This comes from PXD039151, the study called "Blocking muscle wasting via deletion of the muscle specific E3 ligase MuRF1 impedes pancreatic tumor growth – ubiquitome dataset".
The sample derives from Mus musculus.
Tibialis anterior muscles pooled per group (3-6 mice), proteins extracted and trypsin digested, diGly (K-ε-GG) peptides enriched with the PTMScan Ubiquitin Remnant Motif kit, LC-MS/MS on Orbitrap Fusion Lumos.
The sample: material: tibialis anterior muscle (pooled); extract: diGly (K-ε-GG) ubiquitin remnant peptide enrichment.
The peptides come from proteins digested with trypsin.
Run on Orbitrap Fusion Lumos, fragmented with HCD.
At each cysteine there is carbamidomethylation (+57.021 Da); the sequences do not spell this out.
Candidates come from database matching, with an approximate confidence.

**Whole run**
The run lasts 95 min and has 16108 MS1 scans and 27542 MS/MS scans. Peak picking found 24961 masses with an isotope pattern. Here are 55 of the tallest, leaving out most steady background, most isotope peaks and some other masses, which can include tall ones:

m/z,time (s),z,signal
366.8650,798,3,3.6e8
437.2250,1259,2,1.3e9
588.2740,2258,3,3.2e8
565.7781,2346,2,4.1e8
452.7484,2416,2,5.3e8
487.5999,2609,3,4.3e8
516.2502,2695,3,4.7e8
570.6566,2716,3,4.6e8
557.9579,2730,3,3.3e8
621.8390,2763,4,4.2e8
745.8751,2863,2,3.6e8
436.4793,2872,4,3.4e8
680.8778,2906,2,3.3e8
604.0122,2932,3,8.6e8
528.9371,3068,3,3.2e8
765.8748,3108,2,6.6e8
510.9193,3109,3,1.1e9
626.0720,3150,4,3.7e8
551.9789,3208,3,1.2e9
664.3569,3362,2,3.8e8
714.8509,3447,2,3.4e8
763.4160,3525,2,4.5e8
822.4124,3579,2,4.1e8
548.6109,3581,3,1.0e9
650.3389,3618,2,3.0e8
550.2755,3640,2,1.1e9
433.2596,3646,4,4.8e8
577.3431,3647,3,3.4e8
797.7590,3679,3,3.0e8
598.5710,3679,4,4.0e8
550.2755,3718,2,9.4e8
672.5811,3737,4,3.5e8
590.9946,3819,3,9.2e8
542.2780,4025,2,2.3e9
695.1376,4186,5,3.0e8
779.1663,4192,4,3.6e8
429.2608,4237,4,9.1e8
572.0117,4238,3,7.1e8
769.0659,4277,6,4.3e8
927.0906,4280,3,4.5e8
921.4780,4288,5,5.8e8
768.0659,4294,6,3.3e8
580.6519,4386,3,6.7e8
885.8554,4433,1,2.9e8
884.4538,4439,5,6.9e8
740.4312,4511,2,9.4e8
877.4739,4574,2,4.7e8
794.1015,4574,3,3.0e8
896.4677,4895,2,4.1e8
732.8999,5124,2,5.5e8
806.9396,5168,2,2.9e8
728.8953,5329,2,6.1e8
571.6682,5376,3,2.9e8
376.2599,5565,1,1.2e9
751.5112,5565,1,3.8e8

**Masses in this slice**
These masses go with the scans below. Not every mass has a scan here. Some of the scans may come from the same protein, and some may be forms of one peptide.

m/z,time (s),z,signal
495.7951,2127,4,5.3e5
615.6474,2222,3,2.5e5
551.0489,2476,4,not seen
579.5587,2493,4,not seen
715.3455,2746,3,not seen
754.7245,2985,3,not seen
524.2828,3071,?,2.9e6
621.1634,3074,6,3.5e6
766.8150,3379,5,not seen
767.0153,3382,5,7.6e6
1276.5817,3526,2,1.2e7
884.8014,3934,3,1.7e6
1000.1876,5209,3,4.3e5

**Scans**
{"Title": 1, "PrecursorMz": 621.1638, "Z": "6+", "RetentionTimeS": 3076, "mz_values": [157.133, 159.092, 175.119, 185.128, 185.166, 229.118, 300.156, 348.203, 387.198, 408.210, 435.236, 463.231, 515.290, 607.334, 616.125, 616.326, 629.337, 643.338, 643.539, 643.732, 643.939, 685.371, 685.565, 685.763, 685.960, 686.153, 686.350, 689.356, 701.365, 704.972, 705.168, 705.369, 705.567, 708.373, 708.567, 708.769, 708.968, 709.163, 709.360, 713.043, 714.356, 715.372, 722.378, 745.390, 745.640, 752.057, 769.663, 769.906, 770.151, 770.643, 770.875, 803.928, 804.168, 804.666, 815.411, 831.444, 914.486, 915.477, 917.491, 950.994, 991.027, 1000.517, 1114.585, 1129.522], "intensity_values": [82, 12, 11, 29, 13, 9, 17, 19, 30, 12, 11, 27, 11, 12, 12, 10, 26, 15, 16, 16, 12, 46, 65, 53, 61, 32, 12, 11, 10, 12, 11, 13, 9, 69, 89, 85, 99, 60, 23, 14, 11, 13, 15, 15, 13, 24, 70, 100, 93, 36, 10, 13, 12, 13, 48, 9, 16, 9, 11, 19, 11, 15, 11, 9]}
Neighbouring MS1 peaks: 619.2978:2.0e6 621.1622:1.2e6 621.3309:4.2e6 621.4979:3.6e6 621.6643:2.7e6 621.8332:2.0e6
Candidate: ALDPLHPPGPPKDLHHVDVDKTEVSLVWNKPDR (fairly confident)
Interpreted peaks: 175.119 is y(1) | 387.198 is y(3) | 515.290 is y(4) | 629.337 is y(5) | 815.411 is y(6) | 408.210 is y(6)^2 | 914.486 is y(7) | 1114.585 is y(9) | 607.334 is y(10)^2 | 722.378 is y(12)^2 | 950.994 is y(16)^2 | 1000.517 is y(17)^2 | 713.043 is y(18)^3 | 185.128 is b(2) | 300.156 is b(3) | 157.133 is a(2) | 348.203 is internal-PLH | 463.231 is internal-DPLH | 159.092 is imm W

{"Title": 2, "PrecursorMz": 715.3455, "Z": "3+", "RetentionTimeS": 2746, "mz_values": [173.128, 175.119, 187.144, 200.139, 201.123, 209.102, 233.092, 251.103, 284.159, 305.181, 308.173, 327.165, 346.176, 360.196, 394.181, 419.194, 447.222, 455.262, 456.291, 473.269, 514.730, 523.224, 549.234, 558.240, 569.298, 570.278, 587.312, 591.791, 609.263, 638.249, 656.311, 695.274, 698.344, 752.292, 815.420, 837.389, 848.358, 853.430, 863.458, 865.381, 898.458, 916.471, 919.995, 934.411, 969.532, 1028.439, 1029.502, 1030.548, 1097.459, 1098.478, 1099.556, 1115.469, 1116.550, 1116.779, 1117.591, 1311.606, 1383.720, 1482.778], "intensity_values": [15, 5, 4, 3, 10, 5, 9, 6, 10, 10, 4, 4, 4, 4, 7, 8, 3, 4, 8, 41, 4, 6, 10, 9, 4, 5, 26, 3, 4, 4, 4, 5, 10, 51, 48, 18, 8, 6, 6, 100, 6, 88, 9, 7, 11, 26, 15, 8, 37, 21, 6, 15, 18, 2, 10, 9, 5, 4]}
Candidate: NAAHEDGGIYSLTVENPAGTK (confident)
Interpreted peaks: 305.181 is y(3) | 473.269 is y(5) | 587.312 is y(6) | 815.420 is y(8) | 916.471 is y(9) | 394.181 is b(4) | 523.224 is b(5) | 638.249 is b(6) | 695.274 is b(7) | 752.292 is b(8) | 865.381 is b(9) | 1028.439 is b(10) | 514.730 is b(10)^2 | 1115.469 is b(11) | 558.240 is b(11)^2 | 455.262 is y(5)-H2O | 569.298 is y(6)-H2O | 570.278 is y(6)-NH3 | 698.344 is y(7)-H2O | 898.458 is y(9)-H2O | 1099.556 is y(11)-NH3 | 848.358 is b(9)-NH3 | 1097.459 is b(11)-H2O | 549.234 is b(11)-H2O^2 | 1311.606 is b(13)-H2O | 173.128 is internal-SL-CO | 201.123 is internal-SL | 209.102 is internal-AH | 233.092 is internal-YS-H2O | 251.103 is internal-YS | 327.165 is internal-PAGT

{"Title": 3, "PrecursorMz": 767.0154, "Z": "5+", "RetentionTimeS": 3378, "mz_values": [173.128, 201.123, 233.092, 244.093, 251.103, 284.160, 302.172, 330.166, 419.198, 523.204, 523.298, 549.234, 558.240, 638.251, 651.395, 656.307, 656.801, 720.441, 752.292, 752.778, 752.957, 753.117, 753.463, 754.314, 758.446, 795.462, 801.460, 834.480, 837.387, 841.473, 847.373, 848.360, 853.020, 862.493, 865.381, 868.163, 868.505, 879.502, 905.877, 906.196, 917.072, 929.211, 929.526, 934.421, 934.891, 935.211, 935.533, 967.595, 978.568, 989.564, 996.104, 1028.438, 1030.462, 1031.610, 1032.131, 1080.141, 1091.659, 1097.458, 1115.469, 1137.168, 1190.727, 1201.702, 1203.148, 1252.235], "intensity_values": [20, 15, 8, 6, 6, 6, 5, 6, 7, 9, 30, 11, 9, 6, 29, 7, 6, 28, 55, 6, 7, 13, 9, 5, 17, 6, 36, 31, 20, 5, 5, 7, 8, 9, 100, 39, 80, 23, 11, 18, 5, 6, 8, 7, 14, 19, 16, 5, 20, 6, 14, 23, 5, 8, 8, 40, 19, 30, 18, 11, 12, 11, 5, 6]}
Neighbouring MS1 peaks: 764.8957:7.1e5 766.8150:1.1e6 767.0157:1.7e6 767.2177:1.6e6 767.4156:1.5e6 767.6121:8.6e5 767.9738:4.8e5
Candidate: NAAHEDGGIYSLTVENPAGTKTVSVKVLVLDKPGPPR picked at isotope +1 (confident)
Interpreted peaks: 523.298 is y(5) | 651.395 is y(6) | 879.502 is y(8) | 978.568 is y(9) | 1091.659 is y(10) | 1190.727 is y(11) | 752.957 is y(14)^2 | 853.020 is y(16)^2 | 917.072 is y(17)^2 | 967.595 is y(18)^2 | 996.104 is y(19)^2 | 1031.610 is y(20)^2 | 1080.141 is y(21)^2 | 720.441 is y(21)^3 | 1137.168 is y(22)^2 | 758.446 is y(22)^3 | 1201.702 is y(23)^2 | 801.460 is y(23)^3 | 834.480 is y(24)^3 | 868.163 is y(25)^3 | 905.877 is y(26)^3 | 934.891 is y(27)^3 | 638.251 is b(6) | 752.292 is b(8) | 865.381 is b(9) | 1028.438 is b(10) | 1115.469 is b(11) | 558.240 is b(11)^2 | 862.493 is y(8)-NH3 | 847.373 is b(9)-H2O | 848.360 is b(9)-NH3 | 1097.458 is b(11)-H2O | 549.234 is b(11)-H2O^2 | 656.307 is b(13)-H2O^2 | 656.801 is b(13)-NH3^2 | 837.387 is a(9) | 173.128 is internal-SL-CO | 201.123 is internal-SL | 233.092 is internal-YS-H2O | 244.093 is internal-EN | 251.103 is internal-YS | 284.160 is internal-SLT-H2O | 302.172 is internal-SLT | 330.166 is internal-TVE | 753.463 is y(14)^2 13C

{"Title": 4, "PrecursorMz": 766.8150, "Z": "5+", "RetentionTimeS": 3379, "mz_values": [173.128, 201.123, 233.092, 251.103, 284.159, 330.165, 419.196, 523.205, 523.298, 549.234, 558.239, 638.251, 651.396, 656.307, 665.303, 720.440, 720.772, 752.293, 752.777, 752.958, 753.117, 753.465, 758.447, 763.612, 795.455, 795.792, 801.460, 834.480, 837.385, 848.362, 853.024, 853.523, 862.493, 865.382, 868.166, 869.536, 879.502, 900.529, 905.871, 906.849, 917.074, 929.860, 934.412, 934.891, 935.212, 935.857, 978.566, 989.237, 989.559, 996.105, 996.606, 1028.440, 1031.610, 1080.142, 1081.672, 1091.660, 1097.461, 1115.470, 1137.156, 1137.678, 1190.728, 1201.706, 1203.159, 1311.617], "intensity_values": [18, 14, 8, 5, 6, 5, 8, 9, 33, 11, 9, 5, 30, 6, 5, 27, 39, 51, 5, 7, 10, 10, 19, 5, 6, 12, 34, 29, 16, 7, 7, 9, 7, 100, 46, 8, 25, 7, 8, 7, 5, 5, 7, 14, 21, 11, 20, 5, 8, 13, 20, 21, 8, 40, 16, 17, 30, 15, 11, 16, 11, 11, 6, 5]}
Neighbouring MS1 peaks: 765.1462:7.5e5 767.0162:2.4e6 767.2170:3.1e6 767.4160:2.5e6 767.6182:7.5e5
Against scan 2, this peptide measures about 1686.02 Da heavier. The peaks in common include scan 2's b(6), b(8), b(9), b(10), b(11) and b(11)^2.
Candidate: NAAHEDGGIYSLTVENPAGTKTVSVKVLVLDKPGPPR (confident)
Interpreted peaks: 523.298 is y(5) | 651.396 is y(6) | 879.502 is y(8) | 978.566 is y(9) | 1091.660 is y(10) | 1190.728 is y(11) | 752.958 is y(14)^2 | 853.024 is y(16)^2 | 917.074 is y(17)^2 | 996.105 is y(19)^2 | 1031.610 is y(20)^2 | 1080.142 is y(21)^2 | 720.440 is y(21)^3 | 1137.156 is y(22)^2 | 758.447 is y(22)^3 | 1201.706 is y(23)^2 | 801.460 is y(23)^3 | 834.480 is y(24)^3 | 868.166 is y(25)^3 | 905.871 is y(26)^3 | 934.891 is y(27)^3 | 989.237 is y(28)^3 | 638.251 is b(6) | 752.293 is b(8) | 865.382 is b(9) | 1028.440 is b(10) | 1115.470 is b(11) | 558.239 is b(11)^2 | 665.303 is b(13)^2 | 862.493 is y(8)-NH3 | 848.362 is b(9)-NH3 | 1097.461 is b(11)-H2O | 549.234 is b(11)-H2O^2 | 1311.617 is b(13)-H2O | 656.307 is b(13)-H2O^2 | 837.385 is a(9) | 173.128 is internal-SL-CO | 201.123 is internal-SL | 233.092 is internal-YS-H2O | 251.103 is internal-YS | 330.165 is internal-TVE | 720.772 is y(21)^3 13C | 753.465 is y(14)^2 13C | 853.523 is y(16)^2 13C | 996.606 is y(19)^2 13C

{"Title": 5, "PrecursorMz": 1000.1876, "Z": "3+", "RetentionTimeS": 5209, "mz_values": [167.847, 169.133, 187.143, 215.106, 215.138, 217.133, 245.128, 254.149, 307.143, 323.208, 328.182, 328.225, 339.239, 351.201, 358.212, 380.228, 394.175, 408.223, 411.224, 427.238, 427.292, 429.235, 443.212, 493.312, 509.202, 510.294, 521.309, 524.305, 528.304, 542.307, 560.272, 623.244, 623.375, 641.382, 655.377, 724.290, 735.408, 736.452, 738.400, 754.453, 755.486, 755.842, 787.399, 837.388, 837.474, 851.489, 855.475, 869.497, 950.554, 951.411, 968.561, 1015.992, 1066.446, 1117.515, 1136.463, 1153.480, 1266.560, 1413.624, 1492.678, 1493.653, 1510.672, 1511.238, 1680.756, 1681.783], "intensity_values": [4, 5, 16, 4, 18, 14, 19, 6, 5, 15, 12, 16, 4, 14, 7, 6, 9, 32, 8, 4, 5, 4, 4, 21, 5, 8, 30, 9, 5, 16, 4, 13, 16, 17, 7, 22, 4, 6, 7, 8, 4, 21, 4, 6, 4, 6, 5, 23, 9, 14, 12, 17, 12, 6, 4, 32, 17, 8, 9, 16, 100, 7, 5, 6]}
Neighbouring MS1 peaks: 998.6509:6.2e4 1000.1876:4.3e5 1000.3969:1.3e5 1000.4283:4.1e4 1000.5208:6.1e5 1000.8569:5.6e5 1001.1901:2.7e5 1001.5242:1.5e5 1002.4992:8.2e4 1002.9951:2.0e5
Candidate: TIIVDVLDVPGPVGIPFLSDNLTNDSCK (confident)
Interpreted peaks: 307.143 is y(2) | 394.175 is y(3) | 509.202 is y(4) | 623.244 is y(5) | 724.290 is y(6) | 837.388 is y(7) | 951.411 is y(8) | 1066.446 is y(9) | 1153.480 is y(10) | 1266.560 is y(11) | 1413.624 is y(12) | 1510.672 is y(13) | 755.842 is y(13)^2 | 1680.756 is y(15) | 1015.992 is y(19)^2 | 215.138 is b(2) | 328.225 is b(3) | 427.292 is b(4) | 641.382 is b(6) | 869.497 is b(8) | 968.561 is b(9) | 1136.463 is y(10)-NH3 | 1492.678 is y(13)-H2O | 1493.653 is y(13)-NH3 | 524.305 is b(5)-H2O | 623.375 is b(6)-H2O | 736.452 is b(7)-H2O | 851.489 is b(8)-H2O | 950.554 is b(9)-H2O | 187.143 is a(2) | 217.133 is internal-PF-CO | 245.128 is internal-PF | 254.149 is internal-VPG | 351.201 is internal-VPGP | 358.212 is internal-IPF | 408.223 is internal-PGPVG | 443.212 is internal-DVLD | 521.309 is internal-PGPVGI | 560.272 is internal-PFLSD

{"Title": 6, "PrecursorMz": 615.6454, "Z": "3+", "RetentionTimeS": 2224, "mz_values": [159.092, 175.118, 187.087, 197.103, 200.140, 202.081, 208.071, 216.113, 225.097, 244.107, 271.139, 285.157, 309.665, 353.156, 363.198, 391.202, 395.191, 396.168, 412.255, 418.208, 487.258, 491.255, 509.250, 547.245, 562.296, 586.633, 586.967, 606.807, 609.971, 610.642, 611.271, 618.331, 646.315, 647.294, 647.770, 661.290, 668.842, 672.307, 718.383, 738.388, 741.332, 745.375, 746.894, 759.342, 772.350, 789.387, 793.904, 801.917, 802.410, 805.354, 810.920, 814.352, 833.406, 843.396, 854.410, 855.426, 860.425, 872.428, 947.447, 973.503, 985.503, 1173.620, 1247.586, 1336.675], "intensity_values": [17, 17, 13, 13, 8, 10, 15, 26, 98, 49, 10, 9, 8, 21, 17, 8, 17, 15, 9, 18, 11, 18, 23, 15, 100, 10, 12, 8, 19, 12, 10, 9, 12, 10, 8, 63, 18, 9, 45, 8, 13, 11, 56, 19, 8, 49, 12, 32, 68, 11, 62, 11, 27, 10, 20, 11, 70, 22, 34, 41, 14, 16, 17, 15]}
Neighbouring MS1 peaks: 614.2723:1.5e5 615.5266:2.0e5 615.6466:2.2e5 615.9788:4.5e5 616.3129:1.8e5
Candidate: SHQGVYSLLAKNEGGER (confident)
Interpreted peaks: 175.118 is y(1) | 418.208 is y(4) | 547.245 is y(5) | 661.290 is y(6) | 789.387 is y(7) | 395.191 is y(7)^2 | 860.425 is y(8) | 973.503 is y(9) | 487.258 is y(9)^2 | 1173.620 is y(11) | 1336.675 is y(12) | 668.842 is y(12)^2 | 718.383 is y(13)^2 | 746.894 is y(14)^2 | 810.920 is y(15)^2 | 586.633 is y(16)^3 | 225.097 is b(2) | 353.156 is b(3) | 509.250 is b(5) | 672.307 is b(6) | 759.342 is b(7) | 872.428 is b(8) | 985.503 is b(9) | 772.350 is y(7)-NH3 | 843.396 is y(8)-NH3 | 738.388 is y(14)-NH3^2 | 801.917 is y(15)-H2O^2 | 802.410 is y(15)-NH3^2 | 741.332 is b(7)-H2O | 854.410 is b(8)-H2O | 197.103 is a(2) | 609.971 is prec-NH3^3 | 200.140 is internal-AK | 285.157 is internal-QGV | 586.967 is y(16)^3 13C

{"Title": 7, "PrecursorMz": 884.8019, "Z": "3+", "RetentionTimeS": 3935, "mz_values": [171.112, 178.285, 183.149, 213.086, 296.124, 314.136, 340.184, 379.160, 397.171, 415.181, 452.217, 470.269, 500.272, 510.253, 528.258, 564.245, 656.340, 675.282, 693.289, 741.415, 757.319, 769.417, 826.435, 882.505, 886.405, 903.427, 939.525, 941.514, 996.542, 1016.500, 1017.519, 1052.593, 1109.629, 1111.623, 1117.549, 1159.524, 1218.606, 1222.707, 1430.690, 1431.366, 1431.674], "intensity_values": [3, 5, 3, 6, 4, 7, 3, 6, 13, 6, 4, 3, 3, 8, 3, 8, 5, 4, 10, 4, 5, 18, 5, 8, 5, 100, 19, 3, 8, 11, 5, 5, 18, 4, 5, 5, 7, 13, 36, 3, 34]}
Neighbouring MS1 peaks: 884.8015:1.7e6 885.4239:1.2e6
Candidate: VK(+114.04)AENIIGLGLPDTTIPIECQEK (confident)
Interpreted peaks: 564.245 is y(4) | 693.289 is y(5) | 903.427 is y(7) | 452.217 is y(7)^2 | 1016.500 is y(8) | 1117.549 is y(9) | 1218.606 is y(10) | 1430.690 is y(12) | 656.340 is b(5) | 769.417 is b(6) | 882.505 is b(7) | 939.525 is b(8) | 470.269 is b(8)^2 | 1052.593 is b(9) | 1109.629 is b(10) | 1222.707 is b(11) | 675.282 is y(5)-H2O | 886.405 is y(7)-NH3 | 171.112 is internal-IG | 213.086 is internal-PD | 296.124 is internal-PDT-H2O | 314.136 is internal-PDT | 340.184 is internal-PIE | 415.181 is internal-PDTT | 757.319 is internal-PIECQE

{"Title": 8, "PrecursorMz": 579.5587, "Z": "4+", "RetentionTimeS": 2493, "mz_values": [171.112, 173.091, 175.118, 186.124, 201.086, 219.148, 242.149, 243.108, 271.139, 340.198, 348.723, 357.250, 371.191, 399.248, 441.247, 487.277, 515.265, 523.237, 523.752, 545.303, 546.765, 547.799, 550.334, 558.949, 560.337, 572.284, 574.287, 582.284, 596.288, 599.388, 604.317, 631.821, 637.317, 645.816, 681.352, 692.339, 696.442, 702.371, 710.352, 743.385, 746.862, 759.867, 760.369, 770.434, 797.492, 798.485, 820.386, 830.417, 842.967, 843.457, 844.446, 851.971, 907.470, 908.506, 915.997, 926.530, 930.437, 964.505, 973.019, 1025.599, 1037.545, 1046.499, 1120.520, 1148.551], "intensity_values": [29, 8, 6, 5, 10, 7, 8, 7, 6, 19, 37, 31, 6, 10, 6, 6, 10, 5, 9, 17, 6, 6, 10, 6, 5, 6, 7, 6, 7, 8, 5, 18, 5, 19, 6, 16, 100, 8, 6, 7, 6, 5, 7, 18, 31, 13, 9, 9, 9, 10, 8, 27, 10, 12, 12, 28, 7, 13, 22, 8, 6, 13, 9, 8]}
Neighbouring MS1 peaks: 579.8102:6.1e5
Candidate: VAAENQYGRGPFVETPK(+114.04)PIK (confident)
Interpreted peaks: 357.250 is y(3) | 599.388 is y(4) | 696.442 is y(5) | 348.723 is y(5)^2 | 797.492 is y(6) | 399.248 is y(6)^2 | 926.530 is y(7) | 1025.599 is y(8) | 770.434 is y(13)^2 | 851.971 is y(14)^2 | 915.997 is y(15)^2 | 973.019 is y(16)^2 | 1037.545 is y(17)^2 | 171.112 is b(2) | 242.149 is b(3) | 371.191 is b(4) | 1046.499 is b(10) | 523.752 is b(10)^2 | 572.284 is b(11)^2 | 645.816 is b(12)^2 | 759.867 is b(14)^2 | 908.506 is y(7)-H2O | 842.967 is y(14)-H2O^2 | 843.457 is y(14)-NH3^2 | 907.470 is y(15)-NH3^2 | 964.505 is y(16)-NH3^2 | 173.091 is internal-AE-CO | 201.086 is internal-AE | 243.108 is internal-NQ | 340.198 is internal-PK(+114.04) | 441.247 is internal-TPK(+114.04) | 550.334 is internal-PK(+114.04)PI | 574.287 is internal-PFVET | 760.369 is b(14)^2 13C

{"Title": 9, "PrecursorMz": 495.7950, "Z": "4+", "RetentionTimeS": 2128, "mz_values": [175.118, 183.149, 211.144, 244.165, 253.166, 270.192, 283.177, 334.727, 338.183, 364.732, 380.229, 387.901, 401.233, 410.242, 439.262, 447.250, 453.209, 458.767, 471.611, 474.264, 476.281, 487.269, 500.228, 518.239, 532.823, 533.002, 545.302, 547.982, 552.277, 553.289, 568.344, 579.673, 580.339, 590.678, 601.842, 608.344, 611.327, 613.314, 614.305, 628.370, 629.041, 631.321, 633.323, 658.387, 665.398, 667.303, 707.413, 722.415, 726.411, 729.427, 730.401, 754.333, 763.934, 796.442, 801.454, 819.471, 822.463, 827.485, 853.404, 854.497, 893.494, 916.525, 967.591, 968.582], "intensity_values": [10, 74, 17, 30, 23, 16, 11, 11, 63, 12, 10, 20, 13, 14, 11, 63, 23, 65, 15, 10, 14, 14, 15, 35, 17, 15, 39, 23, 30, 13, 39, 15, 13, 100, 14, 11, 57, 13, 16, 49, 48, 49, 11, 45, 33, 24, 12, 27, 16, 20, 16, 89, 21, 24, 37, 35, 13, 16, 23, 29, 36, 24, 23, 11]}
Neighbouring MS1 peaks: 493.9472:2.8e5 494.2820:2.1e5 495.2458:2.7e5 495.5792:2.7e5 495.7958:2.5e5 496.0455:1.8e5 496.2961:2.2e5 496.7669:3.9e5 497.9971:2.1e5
Candidate: PIKACRPIKPPGPPINPK (confident)
Interpreted peaks: 244.165 is y(2) | 568.344 is y(5) | 665.398 is y(6) | 722.415 is y(7) | 819.471 is y(8) | 410.242 is y(8)^2 | 916.525 is y(9) | 458.767 is y(9)^2 | 547.982 is y(15)^3 | 590.678 is y(16)^3 | 628.370 is y(17)^3 | 211.144 is b(2) | 726.411 is b(6) | 532.823 is b(9)^2 | 387.901 is b(10)^3 | 658.387 is b(12)^2 | 439.262 is b(12)^3 | 471.611 is b(13)^3 | 579.673 is b(16)^3 | 553.289 is b(5)-NH3 | 183.149 is a(2) | 380.229 is internal-KPPG

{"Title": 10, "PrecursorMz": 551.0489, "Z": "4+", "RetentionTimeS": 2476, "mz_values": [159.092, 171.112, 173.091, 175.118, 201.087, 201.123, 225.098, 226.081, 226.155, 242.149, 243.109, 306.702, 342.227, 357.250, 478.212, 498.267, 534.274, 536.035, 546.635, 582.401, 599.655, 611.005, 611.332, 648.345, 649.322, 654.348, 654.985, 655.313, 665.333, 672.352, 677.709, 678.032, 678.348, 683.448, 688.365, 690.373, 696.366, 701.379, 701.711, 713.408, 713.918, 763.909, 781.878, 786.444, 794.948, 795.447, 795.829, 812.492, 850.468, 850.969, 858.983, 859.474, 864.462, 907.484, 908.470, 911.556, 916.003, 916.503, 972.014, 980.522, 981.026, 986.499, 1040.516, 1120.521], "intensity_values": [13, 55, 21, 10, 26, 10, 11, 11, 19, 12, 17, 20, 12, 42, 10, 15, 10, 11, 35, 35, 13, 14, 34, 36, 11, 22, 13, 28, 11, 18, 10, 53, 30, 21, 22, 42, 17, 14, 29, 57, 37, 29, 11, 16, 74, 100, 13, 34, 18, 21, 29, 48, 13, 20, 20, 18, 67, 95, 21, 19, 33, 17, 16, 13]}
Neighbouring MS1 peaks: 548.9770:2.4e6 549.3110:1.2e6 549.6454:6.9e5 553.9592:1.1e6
Against scan 8, the neutral mass is about 114.04 Da lighter. The peaks in common include scan 8's b(2), b(3) and y(3). Moved by the same mass, divided by the ion's charge: scan 8's y(5) to 582.401, y(6) to 683.448, y(6)^2 to 342.227, y(7) to 812.492, y(8) to 911.556.
Candidate: VAAENQYGRGPFVETPKPIK (confident)
Interpreted peaks: 357.250 is y(3) | 582.401 is y(5) | 683.448 is y(6) | 342.227 is y(6)^2 | 812.492 is y(7) | 911.556 is y(8) | 713.408 is y(13)^2 | 794.948 is y(14)^2 | 858.983 is y(15)^2 | 916.003 is y(16)^2 | 611.005 is y(16)^3 | 980.522 is y(17)^2 | 701.379 is y(19)^3 | 171.112 is b(2) | 242.149 is b(3) | 786.444 is y(14)-NH3^2 | 850.468 is y(15)-NH3^2 | 907.484 is y(16)-NH3^2 | 972.014 is y(17)-NH3^2 | 173.091 is internal-AE-CO | 201.087 is internal-AE | 226.155 is internal-PK | 243.109 is internal-NQ | 701.711 is y(19)^3 13C | 795.447 is y(14)^2 13C | 850.969 is y(15)-NH3^2 13C | 916.503 is y(16)^2 13C | 981.026 is y(17)^2 13C

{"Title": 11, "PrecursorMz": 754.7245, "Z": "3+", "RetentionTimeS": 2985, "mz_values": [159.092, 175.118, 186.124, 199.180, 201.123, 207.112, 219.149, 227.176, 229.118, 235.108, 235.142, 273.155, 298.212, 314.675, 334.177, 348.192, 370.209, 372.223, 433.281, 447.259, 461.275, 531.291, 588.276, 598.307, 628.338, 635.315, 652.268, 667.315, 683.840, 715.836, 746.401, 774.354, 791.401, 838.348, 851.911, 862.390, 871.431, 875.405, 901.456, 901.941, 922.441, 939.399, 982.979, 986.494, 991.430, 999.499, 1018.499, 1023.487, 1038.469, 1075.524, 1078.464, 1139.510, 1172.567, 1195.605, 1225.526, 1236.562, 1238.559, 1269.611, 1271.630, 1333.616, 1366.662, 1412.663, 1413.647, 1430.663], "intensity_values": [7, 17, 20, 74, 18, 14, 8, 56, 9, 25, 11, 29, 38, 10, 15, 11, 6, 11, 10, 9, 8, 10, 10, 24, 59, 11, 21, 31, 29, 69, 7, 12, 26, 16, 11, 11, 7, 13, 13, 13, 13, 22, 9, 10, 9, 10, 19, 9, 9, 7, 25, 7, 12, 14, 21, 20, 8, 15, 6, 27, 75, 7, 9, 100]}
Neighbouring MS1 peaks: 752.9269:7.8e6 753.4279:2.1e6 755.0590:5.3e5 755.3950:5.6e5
Candidate: IIAYVSGKPPPTVTWSM(+15.99)NER (confident)
Interpreted peaks: 175.118 is y(1) | 652.268 is y(5) | 838.348 is y(6) | 939.399 is y(7) | 1038.469 is y(8) | 1139.510 is y(9) | 1236.562 is y(10) | 1333.616 is y(11) | 667.315 is y(11)^2 | 1430.663 is y(12) | 715.836 is y(12)^2 | 851.911 is y(15)^2 | 901.456 is y(16)^2 | 982.979 is y(17)^2 | 1018.499 is y(18)^2 | 227.176 is b(2) | 298.212 is b(3) | 461.275 is b(4) | 588.276 is y(5)-CH4SO | 774.354 is y(6)-CH4SO | 875.405 is y(7)-CH4SO | 1172.567 is y(10)-CH4SO | 635.315 is y(11)-CH4SO^2 | 1412.663 is y(12)-H2O | 1413.647 is y(12)-NH3 | 683.840 is y(12)-CH4SO^2 | 986.494 is y(18)-CH4SO^2 | 199.180 is a(2) | 433.281 is a(4) | 186.124 is internal-GK | 201.123 is internal-TV | 207.112 is internal-AY-CO | 235.108 is internal-AY | 273.155 is internal-SGK | 334.177 is internal-AYV | 348.192 is internal-IAY | 370.209 is internal-SGKP | 372.223 is internal-VSGK | 447.259 is internal-IAYV | 159.092 is imm W

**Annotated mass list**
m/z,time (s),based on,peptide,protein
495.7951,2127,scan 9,PIKACRPIKPPGPPINPK,Ttn
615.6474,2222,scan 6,SHQGVYSLLAKNEGGER,Ttn
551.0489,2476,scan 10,VAAENQYGRGPFVETPKPIK,Ttn
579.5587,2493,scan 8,VAAENQYGRGPFVETPK(+114.04)PIK,Ttn
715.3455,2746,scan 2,NAAHEDGGIYSLTVENPAGTK,Ttn
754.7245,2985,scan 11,IIAYVSGKPPPTVTWSM(+15.99)NER,Ttn
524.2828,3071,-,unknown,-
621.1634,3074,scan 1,ALDPLHPPGPPKDLHHVDVDKTEVSLVWNKPDR,Ttn
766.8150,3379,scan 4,NAAHEDGGIYSLTVENPAGTKTVSVKVLVLDKPGPPR,Ttn
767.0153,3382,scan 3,NAAHEDGGIYSLTVENPAGTKTVSVKVLVLDKPGPPR picked at isotope +1,Ttn
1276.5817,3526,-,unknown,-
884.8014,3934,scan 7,VK(+114.04)AENIIGLGLPDTTIPIECQEK,Ttn
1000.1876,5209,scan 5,TIIVDVLDVPGPVGIPFLSDNLTNDSCK,Ttn

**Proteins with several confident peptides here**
- Scans 1, 2, 3, 4, 5, 6, 7, 8, 9, 10 and 11: 9 peptides of Titin (Ttn, A2ASS6). These scans cover residues 18333-18352, 18377-18393, 18396-18423, 19067-19103, 19172-19224, 19271-19293 and 19583-19600 of its 35213 residues.